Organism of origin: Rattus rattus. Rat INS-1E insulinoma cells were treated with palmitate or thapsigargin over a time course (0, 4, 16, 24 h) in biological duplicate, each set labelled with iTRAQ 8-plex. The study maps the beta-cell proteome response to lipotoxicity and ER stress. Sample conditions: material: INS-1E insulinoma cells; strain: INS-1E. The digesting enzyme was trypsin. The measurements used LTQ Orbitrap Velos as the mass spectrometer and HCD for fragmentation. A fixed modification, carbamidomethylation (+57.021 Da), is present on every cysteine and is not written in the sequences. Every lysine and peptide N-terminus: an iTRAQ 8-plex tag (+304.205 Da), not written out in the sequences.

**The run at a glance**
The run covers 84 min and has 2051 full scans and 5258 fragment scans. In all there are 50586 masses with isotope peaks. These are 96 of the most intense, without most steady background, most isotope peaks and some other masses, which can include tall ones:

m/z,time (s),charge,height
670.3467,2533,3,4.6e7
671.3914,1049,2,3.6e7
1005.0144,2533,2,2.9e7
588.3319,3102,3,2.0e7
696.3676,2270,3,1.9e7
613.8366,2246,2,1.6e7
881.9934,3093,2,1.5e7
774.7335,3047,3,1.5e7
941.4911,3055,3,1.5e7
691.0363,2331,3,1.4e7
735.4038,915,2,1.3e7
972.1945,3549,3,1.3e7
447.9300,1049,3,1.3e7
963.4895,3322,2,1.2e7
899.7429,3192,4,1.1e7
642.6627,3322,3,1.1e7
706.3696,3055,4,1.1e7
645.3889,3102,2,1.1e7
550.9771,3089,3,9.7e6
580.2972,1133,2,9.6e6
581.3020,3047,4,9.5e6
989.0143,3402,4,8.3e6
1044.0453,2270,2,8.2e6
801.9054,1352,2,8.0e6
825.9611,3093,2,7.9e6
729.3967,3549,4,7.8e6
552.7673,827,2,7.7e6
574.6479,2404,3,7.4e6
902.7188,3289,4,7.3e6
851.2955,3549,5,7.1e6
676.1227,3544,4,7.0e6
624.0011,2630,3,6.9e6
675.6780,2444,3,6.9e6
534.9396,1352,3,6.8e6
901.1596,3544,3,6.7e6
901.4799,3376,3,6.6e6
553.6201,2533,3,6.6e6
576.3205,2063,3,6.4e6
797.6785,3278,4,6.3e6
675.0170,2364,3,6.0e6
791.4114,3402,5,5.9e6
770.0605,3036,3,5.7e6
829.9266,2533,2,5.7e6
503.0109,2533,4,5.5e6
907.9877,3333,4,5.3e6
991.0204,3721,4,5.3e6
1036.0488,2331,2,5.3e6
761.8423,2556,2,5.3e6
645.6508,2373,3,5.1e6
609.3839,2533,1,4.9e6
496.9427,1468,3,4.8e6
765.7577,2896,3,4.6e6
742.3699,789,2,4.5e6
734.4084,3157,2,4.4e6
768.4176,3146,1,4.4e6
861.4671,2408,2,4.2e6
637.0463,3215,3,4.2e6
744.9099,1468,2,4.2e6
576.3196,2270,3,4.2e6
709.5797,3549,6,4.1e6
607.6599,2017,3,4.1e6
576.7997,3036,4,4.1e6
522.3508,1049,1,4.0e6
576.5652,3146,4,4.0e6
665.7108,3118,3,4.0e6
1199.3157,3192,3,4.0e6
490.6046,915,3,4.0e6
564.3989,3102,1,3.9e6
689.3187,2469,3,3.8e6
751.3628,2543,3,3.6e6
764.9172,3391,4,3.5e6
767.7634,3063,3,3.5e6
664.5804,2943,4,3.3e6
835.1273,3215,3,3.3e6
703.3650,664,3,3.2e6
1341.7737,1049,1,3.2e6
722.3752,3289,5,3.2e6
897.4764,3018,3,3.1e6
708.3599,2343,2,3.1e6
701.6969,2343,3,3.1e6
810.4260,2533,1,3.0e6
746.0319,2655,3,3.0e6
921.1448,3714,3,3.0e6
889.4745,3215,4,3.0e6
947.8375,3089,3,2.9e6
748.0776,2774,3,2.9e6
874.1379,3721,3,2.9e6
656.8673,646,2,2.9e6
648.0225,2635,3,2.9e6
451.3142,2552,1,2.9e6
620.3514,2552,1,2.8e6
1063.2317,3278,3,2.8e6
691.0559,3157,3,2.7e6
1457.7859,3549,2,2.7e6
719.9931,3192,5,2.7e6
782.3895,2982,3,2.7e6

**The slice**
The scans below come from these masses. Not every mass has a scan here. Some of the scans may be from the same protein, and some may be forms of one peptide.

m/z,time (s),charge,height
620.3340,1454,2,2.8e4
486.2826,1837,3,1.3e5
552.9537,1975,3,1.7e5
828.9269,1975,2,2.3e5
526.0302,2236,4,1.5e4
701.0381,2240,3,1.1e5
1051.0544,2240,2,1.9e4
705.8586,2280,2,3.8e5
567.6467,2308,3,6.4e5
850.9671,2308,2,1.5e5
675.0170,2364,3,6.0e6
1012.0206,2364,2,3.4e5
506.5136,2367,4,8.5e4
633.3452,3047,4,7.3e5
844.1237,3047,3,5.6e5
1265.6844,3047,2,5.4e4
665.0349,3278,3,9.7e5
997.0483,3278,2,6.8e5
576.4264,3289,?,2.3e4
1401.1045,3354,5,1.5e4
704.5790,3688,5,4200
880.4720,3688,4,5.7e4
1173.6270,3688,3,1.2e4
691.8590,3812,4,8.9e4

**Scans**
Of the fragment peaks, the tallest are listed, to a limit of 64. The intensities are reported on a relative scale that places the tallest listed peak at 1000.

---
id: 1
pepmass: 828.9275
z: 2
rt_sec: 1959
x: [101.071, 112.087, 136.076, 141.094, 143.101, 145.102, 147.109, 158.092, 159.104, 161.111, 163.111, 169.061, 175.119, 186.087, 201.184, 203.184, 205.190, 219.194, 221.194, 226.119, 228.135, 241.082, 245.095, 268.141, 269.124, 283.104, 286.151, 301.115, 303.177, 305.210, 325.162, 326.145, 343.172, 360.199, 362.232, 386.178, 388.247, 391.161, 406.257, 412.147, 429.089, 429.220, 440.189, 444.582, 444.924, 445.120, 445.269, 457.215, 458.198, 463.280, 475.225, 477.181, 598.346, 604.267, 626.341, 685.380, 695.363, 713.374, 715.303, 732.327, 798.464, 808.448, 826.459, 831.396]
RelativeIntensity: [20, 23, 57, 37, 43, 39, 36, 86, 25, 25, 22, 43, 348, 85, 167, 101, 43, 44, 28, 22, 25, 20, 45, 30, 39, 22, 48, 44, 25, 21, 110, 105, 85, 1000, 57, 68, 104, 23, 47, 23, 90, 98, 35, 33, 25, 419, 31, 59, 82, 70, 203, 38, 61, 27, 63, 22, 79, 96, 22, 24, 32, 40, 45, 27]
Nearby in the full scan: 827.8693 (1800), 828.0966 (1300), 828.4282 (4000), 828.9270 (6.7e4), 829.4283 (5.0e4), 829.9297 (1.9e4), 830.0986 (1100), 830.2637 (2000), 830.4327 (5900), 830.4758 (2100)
Explained peaks: 175.119 y1 | 303.177 y2 | 360.199 y3 | 475.225 y4 | 604.267 y5 | 732.327 y6 | 831.396 y7 | 406.257 b1 | 463.280 b2 | 626.341 b3 | 713.374 b4 | 826.459 b5 | 158.092 y1-NH3 | 286.151 y2-NH3 | 343.172 y3-NH3 | 457.215 y4-H2O | 458.198 y4-NH3 | 715.303 y6-NH3 | 445.269 b2-H2O | 695.363 b4-H2O | 808.448 b5-H2O | 598.346 a3 | 685.380 a4 | 798.464 a5 | 186.087 GQ internal | 228.135 VQ internal | 301.115 N[Deamidated]GQ internal | 101.071 imm(Q) | 112.087 imm(R-NH3) | 136.076 imm(Y) | 305.210 cleaved tag
Leading candidate: TGYSLVQEN[Deamidated]GQR
Posterior probability: 99%
Protein: APOBEC1 complementation factor (A1cf, Q923K9, Rattus norvegicus)

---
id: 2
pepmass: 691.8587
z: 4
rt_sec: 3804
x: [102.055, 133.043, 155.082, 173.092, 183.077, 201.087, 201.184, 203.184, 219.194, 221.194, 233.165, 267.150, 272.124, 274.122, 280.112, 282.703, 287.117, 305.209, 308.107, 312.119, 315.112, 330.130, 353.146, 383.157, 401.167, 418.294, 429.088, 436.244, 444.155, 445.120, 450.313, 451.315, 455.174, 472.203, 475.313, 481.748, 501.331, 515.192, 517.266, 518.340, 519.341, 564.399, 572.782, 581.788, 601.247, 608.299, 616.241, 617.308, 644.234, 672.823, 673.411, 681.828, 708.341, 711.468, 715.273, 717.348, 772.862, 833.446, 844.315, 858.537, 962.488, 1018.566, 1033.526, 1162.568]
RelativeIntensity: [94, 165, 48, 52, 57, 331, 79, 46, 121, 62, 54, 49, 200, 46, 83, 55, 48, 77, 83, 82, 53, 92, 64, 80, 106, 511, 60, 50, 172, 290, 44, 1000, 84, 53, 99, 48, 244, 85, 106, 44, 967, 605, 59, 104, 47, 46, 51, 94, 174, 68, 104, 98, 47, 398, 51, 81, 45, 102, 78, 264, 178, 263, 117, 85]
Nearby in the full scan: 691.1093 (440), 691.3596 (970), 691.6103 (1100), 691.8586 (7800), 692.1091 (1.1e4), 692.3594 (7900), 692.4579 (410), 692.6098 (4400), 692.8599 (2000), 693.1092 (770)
Explained peaks: 451.315 y1 | 564.399 y2 | 282.703 y2^2 | 711.468 y3 | 858.537 y4 | 1018.566 y5 | 418.294 b1 | 519.341 b2 | 673.411 b4 | 833.446 b5 | 962.488 b6 | 1033.526 b7 | 1162.568 b8 | 501.331 b2-H2O | 155.082 PG internal | 173.092 EA-CO internal | 183.077 EA-H2O internal | 201.087 EA internal | 272.124 AEA internal | 274.122 IC internal | 280.112 CF-CO internal | 308.107 CF internal | 312.119 EAE-H2O internal | 315.112 PGC internal | 330.130 EAE internal | 401.167 EAEA internal | 444.155 PGCE internal | 455.174 CFF internal | 515.192 PGCEA internal | 644.234 PGCEAE internal | 102.055 imm(E) | 133.043 imm(C(cam)) | 305.209 cleaved tag
Leading candidate: LTPGCEAEAEAEAICFFIK
Posterior probability: 99%
Protein: Fatty acid synthase (Fasn, P12785, Rattus norvegicus)

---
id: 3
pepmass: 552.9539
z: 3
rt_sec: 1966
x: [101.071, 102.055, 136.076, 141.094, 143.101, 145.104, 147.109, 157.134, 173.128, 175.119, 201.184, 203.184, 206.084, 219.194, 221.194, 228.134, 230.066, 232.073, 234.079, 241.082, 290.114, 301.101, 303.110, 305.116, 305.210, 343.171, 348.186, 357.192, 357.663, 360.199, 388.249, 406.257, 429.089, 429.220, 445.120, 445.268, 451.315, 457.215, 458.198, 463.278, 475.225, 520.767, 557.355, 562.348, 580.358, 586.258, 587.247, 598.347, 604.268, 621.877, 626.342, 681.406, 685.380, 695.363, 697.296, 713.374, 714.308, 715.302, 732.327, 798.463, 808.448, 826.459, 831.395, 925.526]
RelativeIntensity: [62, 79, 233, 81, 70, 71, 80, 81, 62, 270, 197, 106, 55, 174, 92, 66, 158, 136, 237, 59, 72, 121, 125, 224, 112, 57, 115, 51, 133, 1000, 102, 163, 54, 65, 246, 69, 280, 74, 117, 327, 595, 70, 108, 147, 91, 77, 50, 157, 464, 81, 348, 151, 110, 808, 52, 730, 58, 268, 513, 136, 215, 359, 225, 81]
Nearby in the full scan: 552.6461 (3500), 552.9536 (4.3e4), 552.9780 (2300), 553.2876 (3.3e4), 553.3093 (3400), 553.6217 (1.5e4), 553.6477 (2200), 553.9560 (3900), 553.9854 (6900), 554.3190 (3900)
Same neutral mass as scan 1, at another charge and at about the same time. Shared peaks include that scan's b4, b5, y1, y3, y4, y5, y6 and y7.
Explained peaks: 175.119 y1 | 360.199 y3 | 475.225 y4 | 604.268 y5 | 732.327 y6 | 831.395 y7 | 406.257 b1 | 463.278 b2 | 626.342 b3 | 713.374 b4 | 826.459 b5 | 925.526 b6 | 343.171 y3-NH3 | 457.215 y4-H2O | 458.198 y4-NH3 | 586.258 y5-H2O | 587.247 y5-NH3 | 714.308 y6-H2O | 715.302 y6-NH3 | 357.663 y6-H2O^2 | 445.268 b2-H2O | 695.363 b4-H2O | 808.448 b5-H2O | 598.347 a3 | 685.380 a4 | 798.463 a5 | 228.134 VQ internal | 101.071 imm(Q) | 102.055 imm(E) | 136.076 imm(Y) | 305.210 cleaved tag
Leading candidate: TGYSLVQEN[Deamidated]GQR
Posterior probability: 99%
Protein: APOBEC1 complementation factor (A1cf, Q923K9, Rattus norvegicus)

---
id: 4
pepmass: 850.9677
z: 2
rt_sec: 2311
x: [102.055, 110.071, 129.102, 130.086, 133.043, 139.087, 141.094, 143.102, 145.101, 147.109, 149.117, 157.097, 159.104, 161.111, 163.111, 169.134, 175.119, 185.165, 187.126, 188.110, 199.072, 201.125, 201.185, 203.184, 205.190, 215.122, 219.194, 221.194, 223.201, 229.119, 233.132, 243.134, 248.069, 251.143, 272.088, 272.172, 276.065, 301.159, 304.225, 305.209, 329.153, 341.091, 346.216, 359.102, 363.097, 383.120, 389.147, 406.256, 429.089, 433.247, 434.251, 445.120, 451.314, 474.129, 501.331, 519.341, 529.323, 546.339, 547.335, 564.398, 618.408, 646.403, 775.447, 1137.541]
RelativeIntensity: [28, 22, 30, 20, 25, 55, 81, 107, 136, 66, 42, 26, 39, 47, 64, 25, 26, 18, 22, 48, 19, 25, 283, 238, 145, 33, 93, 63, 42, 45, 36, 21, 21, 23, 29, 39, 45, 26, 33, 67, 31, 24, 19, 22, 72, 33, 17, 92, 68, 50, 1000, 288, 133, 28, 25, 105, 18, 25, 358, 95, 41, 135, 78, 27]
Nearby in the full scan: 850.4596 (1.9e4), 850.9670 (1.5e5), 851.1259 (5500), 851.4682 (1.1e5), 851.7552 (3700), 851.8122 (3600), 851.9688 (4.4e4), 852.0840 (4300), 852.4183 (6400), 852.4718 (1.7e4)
Explained peaks: 451.314 y1 | 564.398 y2 | 434.251 b1 | 547.335 b2 | 646.403 b3 | 775.447 b4 | 1137.541 b7 | 529.323 b2-H2O | 406.256 a1 | 519.341 a2 | 618.408 a3 | 201.125 VE-CO internal | 229.119 VE internal | 248.069 SC internal | 276.065 CD internal | 363.097 SCD internal | 389.147 CDL internal | 102.055 imm(E) | 133.043 imm(C(cam)) | 305.209 cleaved tag
Leading candidate: EIVESCDLK
Posterior probability: 99%
Protein: Protein transport protein Sec31A (Sec31a, Q9Z2Q1, Rattus norvegicus)

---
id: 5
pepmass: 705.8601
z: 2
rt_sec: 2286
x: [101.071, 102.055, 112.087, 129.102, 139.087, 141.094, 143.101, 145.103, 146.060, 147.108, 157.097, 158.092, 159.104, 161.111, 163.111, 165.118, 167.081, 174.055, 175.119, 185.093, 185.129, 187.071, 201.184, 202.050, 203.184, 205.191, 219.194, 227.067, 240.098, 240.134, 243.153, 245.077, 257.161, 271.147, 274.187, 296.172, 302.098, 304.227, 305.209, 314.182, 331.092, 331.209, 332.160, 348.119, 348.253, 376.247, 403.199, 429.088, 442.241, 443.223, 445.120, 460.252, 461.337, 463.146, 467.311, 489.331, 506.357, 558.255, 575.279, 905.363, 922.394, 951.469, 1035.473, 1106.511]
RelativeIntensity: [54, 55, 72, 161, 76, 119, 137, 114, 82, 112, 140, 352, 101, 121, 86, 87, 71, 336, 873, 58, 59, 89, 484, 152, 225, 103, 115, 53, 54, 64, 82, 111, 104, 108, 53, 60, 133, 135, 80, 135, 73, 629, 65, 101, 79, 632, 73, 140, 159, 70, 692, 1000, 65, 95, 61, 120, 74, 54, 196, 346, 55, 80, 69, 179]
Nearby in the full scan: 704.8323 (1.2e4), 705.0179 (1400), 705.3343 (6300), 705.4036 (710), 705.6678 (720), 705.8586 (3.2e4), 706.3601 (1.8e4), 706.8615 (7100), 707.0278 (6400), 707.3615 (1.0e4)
Explained peaks: 175.119 y1 | 274.187 y2 | 331.209 y3 | 460.252 y4 | 575.279 y5 | 922.394 y7 | 1035.473 y8 | 376.247 b1 | 489.331 b2 | 951.469 b5 | 158.092 y1-NH3 | 257.161 y2-NH3 | 314.182 y3-NH3 | 442.241 y4-H2O | 443.223 y4-NH3 | 558.255 y5-NH3 | 905.363 y7-NH3 | 348.253 a1 | 461.337 a2 | 129.102 GV-CO internal | 157.097 GV internal | 187.071 EG internal | 227.067 ED-H2O internal | 245.077 ED internal | 302.098 DEG internal | 332.160 LW[Dioxidation] internal | 348.119 W[Dioxidation]E internal | 463.146 W[Dioxidation]ED internal | 102.055 imm(E) | 112.087 imm(R-NH3) | 305.209 cleaved tag
Leading candidate: ALW[Dioxidation]EDEGVR
Posterior probability: 90%
Protein: Guanine nucleotide-binding protein G(s) subunit alpha isoforms XLas (Gnas, Q63803, Rattus norvegicus)

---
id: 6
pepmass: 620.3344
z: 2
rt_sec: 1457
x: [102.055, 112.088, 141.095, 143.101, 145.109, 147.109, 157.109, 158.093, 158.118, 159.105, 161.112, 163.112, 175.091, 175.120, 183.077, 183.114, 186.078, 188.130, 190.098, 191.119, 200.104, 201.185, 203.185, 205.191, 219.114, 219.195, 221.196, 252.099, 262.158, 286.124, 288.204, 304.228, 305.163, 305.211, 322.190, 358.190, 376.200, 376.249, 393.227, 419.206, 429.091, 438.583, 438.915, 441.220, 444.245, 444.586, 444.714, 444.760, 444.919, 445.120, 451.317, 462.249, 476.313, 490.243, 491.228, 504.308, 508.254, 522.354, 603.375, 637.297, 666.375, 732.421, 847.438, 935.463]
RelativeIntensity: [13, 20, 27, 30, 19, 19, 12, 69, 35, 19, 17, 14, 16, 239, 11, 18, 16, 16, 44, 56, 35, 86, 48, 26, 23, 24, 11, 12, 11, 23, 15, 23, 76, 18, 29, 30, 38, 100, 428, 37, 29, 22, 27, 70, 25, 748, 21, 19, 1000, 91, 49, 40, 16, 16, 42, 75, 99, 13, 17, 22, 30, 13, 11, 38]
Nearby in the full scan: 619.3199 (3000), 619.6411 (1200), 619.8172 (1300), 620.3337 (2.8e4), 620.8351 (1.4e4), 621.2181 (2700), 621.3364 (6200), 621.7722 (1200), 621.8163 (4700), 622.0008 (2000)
Explained peaks: 175.120 y1 | 322.190 y2 | 393.227 y3 | 508.254 y4 | 637.297 y5 | 376.249 b1 | 504.308 b2 | 603.375 b3 | 732.421 b4 | 847.438 b5 | 157.109 y1-H2O | 158.093 y1-NH3 | 305.163 y2-NH3 | 376.200 y3-NH3 | 490.243 y4-H2O | 491.228 y4-NH3 | 476.313 a2 | 102.055 imm(E) | 112.088 imm(R-NH3) | 305.211 cleaved tag
Leading candidate: AQVEDAFR
Posterior probability: 99%
Protein: Fatty acid synthase (Fasn, P12785, Rattus norvegicus)

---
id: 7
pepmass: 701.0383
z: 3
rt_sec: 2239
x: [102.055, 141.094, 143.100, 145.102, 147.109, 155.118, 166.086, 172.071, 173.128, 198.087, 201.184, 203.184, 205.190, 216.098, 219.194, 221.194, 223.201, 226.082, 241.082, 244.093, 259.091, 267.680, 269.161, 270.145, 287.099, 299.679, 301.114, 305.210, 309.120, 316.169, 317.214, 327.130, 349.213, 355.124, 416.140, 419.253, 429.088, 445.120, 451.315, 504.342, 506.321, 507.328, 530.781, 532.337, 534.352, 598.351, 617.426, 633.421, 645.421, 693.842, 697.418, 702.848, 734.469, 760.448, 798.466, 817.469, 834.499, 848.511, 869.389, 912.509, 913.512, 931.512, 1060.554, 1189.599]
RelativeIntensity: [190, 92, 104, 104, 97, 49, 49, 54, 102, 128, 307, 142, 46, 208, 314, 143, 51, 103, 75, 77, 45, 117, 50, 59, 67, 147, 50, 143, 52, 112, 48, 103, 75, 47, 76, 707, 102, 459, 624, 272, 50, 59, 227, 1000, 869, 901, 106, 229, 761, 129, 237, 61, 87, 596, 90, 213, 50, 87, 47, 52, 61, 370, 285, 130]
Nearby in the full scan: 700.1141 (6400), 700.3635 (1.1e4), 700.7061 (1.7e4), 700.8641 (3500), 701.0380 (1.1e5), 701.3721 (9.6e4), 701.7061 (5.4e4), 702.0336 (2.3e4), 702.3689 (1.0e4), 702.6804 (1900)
Explained peaks: 451.315 y1 | 598.351 y2 | 299.679 y2^2 | 697.418 y3 | 349.213 y3^2 | 798.466 y4 | 912.509 y5 | 419.253 b1 | 532.337 b2 | 645.421 b3 | 760.448 b4 | 817.469 b5 | 931.512 b6 | 1060.554 b7 | 1189.599 b8 | 534.352 y2-CH4SO | 267.680 y2-CH4SO^2 | 633.421 y3-CH4SO | 317.214 y3-CH4SO^2 | 734.469 y4-CH4SO | 848.511 y5-CH4SO | 504.342 a2 | 617.426 a3 | 172.071 GN internal | 198.087 NT-H2O internal | 216.098 NT internal | 226.082 NE-H2O internal | 241.082 EE-H2O internal | 244.093 NE internal | 259.091 EE internal | 287.099 DGN internal | 301.114 GNE internal | 416.140 DGNE internal | 102.055 imm(E) | 305.210 cleaved tag
Leading candidate: NLIDGNEENTVM[Oxidation]K
Posterior probability: 99%
Protein: Proliferation-associated SNF2-like protein (Hells, M0R5Q8, Rattus norvegicus)

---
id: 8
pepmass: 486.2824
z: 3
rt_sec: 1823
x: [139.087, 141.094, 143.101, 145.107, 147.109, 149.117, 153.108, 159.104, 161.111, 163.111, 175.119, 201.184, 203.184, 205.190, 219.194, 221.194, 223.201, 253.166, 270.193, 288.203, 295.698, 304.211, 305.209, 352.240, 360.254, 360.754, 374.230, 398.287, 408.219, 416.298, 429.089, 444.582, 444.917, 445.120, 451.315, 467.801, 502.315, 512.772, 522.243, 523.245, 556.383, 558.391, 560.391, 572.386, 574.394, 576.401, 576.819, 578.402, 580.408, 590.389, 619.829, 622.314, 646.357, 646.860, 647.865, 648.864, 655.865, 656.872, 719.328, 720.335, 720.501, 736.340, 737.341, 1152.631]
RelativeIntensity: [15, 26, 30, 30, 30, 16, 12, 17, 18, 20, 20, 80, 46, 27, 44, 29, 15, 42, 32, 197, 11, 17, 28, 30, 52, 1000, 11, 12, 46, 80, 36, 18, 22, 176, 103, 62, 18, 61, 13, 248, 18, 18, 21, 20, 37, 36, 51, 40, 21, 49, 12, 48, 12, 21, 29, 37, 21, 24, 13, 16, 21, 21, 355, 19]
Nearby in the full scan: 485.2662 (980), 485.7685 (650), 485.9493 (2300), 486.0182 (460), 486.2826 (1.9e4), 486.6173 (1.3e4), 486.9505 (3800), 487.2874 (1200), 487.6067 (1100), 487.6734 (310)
Explained peaks: none made
Leading candidate: not identified

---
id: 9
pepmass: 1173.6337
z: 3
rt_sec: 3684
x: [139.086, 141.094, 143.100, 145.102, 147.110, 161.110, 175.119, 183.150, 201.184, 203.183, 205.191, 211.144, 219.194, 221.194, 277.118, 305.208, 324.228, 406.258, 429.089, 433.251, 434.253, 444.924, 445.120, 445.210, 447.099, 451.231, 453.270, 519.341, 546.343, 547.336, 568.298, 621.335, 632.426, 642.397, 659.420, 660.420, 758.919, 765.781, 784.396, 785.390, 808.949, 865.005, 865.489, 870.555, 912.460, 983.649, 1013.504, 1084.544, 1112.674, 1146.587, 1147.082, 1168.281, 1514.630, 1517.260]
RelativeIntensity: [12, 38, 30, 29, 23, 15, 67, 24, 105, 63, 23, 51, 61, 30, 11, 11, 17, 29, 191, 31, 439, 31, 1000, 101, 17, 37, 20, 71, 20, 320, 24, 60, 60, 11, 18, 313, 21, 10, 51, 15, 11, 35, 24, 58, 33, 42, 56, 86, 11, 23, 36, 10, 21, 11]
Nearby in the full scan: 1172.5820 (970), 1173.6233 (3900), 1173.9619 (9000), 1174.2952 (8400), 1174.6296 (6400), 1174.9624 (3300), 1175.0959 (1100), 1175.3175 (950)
Explained peaks: 175.119 y1 | 451.231 y3 | 621.335 y5 | 784.396 y6 | 912.460 y7 | 1013.504 y8 | 1084.544 y9 | 758.919 y10^2 | 865.005 y12^2 | 1146.587 y17^2 | 434.253 b1 | 547.336 b2 | 660.420 b3 | 870.555 b5 | 983.649 b6 | 1112.674 b7 | 642.397 b3-H2O | 406.258 a1 | 519.341 a2 | 632.426 a3 | 183.150 LP-CO internal | 211.144 LP internal | 277.118 FE internal | 324.228 ILP internal | 453.270 PLIE internal | 568.298 PLIED internal | 305.208 cleaved tag | 785.390 y6 13C | 1147.082 y17^2 13C
Leading candidate: EILPLIEDSSNCDIVKATQYGIFER
Posterior probability: 90%
Protein: Palmitoyltransferase (Zdhhc13, Q2TGJ6, Rattus norvegicus)

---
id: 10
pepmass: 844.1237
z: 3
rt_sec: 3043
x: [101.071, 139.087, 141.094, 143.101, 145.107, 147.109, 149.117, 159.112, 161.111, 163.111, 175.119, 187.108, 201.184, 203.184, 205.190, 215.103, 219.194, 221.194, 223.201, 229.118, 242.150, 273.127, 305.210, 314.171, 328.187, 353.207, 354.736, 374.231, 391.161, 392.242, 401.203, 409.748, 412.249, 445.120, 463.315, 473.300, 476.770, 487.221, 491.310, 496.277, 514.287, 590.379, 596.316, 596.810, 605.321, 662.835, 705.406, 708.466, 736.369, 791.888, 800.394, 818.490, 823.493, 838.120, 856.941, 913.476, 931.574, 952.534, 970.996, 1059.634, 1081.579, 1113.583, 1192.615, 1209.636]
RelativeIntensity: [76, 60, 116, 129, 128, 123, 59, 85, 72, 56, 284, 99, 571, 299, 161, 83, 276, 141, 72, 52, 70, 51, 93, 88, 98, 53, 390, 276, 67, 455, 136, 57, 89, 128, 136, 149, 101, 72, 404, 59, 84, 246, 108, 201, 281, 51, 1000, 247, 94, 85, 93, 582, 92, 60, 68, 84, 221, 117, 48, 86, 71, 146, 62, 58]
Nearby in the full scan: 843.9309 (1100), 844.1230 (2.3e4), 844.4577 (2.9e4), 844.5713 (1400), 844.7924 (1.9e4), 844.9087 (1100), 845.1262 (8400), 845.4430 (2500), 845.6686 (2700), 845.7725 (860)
Explained peaks: 175.119 y1 | 708.466 y3 | 354.736 y3^2 | 823.493 y4 | 412.249 y4^2 | 952.534 y5 | 476.770 y5^2 | 1081.579 y6 | 1209.636 y7 | 605.321 y7^2 | 662.835 y8^2 | 736.369 y9^2 | 800.394 y10^2 | 856.941 y11^2 | 913.476 y12^2 | 970.996 y13^2 | 392.242 b1 | 491.310 b2 | 590.379 b3 | 705.406 b4 | 818.490 b5 | 931.574 b6 | 1059.634 b7 | 1192.615 y7-NH3 | 596.316 y7-H2O^2 | 596.810 y7-NH3^2 | 791.888 y10-NH3^2 | 473.300 b2-H2O | 463.315 a2 | 838.120 parent-H2O^3 | 187.108 VD-CO internal | 215.103 VD internal | 229.118 DL internal | 242.150 IQ internal | 314.171 VVD internal | 328.187 VDL internal | 391.161 QFD internal | 101.071 imm(Q) | 305.210 cleaved tag
Leading candidate: SVVDLIQFDQEEDTKR
Posterior probability: 99%
Protein: Ufm1-specific protease 2 (Ufsp2, Q5XIB4, Rattus norvegicus)

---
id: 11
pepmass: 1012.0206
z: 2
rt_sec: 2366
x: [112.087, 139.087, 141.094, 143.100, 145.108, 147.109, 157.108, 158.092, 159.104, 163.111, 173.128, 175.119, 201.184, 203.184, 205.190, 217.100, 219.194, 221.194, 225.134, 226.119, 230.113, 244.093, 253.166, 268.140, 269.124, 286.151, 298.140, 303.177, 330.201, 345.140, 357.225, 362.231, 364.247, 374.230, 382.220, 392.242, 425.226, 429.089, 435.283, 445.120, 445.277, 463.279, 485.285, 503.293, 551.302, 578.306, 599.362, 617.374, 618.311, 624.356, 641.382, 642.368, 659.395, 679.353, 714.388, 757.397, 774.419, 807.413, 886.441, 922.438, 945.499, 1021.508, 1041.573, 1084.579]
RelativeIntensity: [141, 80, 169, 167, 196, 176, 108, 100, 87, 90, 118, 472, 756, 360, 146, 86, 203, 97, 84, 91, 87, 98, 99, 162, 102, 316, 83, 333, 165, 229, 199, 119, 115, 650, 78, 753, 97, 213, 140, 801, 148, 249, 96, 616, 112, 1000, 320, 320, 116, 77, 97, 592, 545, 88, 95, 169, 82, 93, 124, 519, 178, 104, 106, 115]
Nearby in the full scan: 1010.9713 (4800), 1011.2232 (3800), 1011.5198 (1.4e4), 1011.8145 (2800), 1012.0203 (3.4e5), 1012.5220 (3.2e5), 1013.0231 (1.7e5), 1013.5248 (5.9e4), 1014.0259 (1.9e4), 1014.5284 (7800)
Explained peaks: 175.119 y1 | 303.177 y2 | 659.395 y5 | 774.419 y6 | 551.302 y9^2 | 392.242 b1 | 463.279 b2 | 578.306 b3 | 679.353 b4 | 807.413 b5 | 922.438 b6 | 1021.508 b7 | 157.108 y1-H2O | 158.092 y1-NH3 | 286.151 y2-NH3 | 641.382 y5-H2O | 642.368 y5-NH3 | 757.397 y6-NH3 | 886.441 y7-NH3 | 1084.579 y9-NH3 | 364.247 a1 | 435.283 a2 | 230.113 TQ internal | 244.093 QD internal | 345.140 DTQ internal | 357.225 SLR internal | 485.285 SLRQ internal | 112.087 imm(R-NH3)
Leading candidate: SADTQDVVEDSLRQR
Posterior probability: 99%
Protein: Thioredoxin-related transmembrane protein 4 (Tmx4, G3V912, Rattus norvegicus)

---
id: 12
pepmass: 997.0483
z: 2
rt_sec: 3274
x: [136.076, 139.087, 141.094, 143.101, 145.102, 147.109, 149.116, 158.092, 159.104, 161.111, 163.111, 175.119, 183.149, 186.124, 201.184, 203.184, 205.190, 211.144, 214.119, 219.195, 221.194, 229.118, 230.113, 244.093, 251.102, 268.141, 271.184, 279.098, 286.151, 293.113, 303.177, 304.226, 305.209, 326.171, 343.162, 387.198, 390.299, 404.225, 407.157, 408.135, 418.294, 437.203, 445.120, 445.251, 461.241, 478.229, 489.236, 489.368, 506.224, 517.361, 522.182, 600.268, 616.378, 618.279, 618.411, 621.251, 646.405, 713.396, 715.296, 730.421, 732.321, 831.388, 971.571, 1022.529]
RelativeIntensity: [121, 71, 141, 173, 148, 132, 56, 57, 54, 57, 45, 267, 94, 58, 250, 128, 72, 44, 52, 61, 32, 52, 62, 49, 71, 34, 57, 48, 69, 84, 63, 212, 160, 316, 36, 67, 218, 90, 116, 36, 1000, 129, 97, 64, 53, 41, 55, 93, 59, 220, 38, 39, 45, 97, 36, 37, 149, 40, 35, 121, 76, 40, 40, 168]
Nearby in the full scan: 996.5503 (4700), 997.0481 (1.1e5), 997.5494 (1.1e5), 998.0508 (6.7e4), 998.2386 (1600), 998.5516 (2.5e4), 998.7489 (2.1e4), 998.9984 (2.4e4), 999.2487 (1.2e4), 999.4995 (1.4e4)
Explained peaks: 175.119 y1 | 303.177 y2 | 404.225 y3 | 616.378 y5 | 730.421 y6 | 1022.529 y8 | 418.294 b1 | 517.361 b2 | 646.405 b3 | 971.571 b6 | 158.092 y1-NH3 | 286.151 y2-NH3 | 387.198 y3-NH3 | 713.396 y6-NH3 | 390.299 a1 | 489.368 a2 | 618.411 a3 | 183.149 PL-CO internal | 186.124 NV-CO internal | 211.144 PL internal | 214.119 NV internal | 229.118 VE internal | 230.113 TQ internal | 244.093 EN internal | 251.102 DY-CO internal | 279.098 DY internal | 293.113 YE internal | 326.171 VEP internal | 343.162 ENV internal | 407.157 YEN internal | 408.135 DYE internal | 489.236 PLDY internal | 506.224 YENV internal | 522.182 DYEN internal | 618.279 PLDYE internal | 732.321 PLDYEN internal | 136.076 imm(Y) | 305.209 cleaved tag
Leading candidate: LVEPLDYENVITQR
Posterior probability: 99%
Protein: Dedicator of cytokinesis 11 (Dock11, A0A0G2JV16, Rattus norvegicus)

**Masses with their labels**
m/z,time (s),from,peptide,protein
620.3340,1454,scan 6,AQVEDAFR,Fasn
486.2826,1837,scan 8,unknown,-
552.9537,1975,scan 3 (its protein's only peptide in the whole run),TGYSLVQEN[Deamidated]GQR,A1cf (rests on one peptide)
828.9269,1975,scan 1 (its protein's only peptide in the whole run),TGYSLVQEN[Deamidated]GQR,A1cf (rests on one peptide)
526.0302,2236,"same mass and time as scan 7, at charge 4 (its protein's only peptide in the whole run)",NLIDGNEENTVM[Oxidation]K,Hells (rests on one peptide)
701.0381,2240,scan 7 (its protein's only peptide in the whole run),NLIDGNEENTVM[Oxidation]K,Hells (rests on one peptide)
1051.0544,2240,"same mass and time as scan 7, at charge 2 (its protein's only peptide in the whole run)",NLIDGNEENTVM[Oxidation]K,Hells (rests on one peptide)
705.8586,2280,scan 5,ALW[Dioxidation]EDEGVR,Gnas
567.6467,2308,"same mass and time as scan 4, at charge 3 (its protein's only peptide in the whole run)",EIVESCDLK,Sec31a (rests on one peptide)
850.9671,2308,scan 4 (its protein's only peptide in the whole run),EIVESCDLK,Sec31a (rests on one peptide)
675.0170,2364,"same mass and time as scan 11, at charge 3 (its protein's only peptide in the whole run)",SADTQDVVEDSLRQR,Tmx4 (rests on one peptide)
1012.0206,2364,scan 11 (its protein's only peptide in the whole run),SADTQDVVEDSLRQR,Tmx4 (rests on one peptide)
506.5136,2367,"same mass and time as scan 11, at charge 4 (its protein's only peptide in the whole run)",SADTQDVVEDSLRQR,Tmx4 (rests on one peptide)
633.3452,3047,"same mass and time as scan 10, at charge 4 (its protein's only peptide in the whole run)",SVVDLIQFDQEEDTKR,Ufsp2 (rests on one peptide)
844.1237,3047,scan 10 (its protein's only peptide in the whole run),SVVDLIQFDQEEDTKR,Ufsp2 (rests on one peptide)
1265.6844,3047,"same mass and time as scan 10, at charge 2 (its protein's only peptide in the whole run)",SVVDLIQFDQEEDTKR,Ufsp2 (rests on one peptide)
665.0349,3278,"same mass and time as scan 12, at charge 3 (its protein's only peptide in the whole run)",LVEPLDYENVITQR,Dock11 (rests on one peptide)
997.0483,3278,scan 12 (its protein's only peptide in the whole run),LVEPLDYENVITQR,Dock11 (rests on one peptide)
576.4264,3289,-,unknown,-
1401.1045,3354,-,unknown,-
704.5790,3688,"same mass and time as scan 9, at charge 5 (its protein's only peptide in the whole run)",EILPLIEDSSNCDIVKATQYGIFER,Zdhhc13 (rests on one peptide)
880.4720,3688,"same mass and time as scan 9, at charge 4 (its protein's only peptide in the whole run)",EILPLIEDSSNCDIVKATQYGIFER,Zdhhc13 (rests on one peptide)
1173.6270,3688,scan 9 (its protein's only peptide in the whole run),EILPLIEDSSNCDIVKATQYGIFER,Zdhhc13 (rests on one peptide)
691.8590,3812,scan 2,LTPGCEAEAEAEAICFFIK,Fasn

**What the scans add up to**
- Scans 2 and 6: 2 peptides of Fatty acid synthase (Fasn, P12785, Rattus norvegicus). These scans cover residues 1828-1835 and 2349-2367 of its 2505 residues.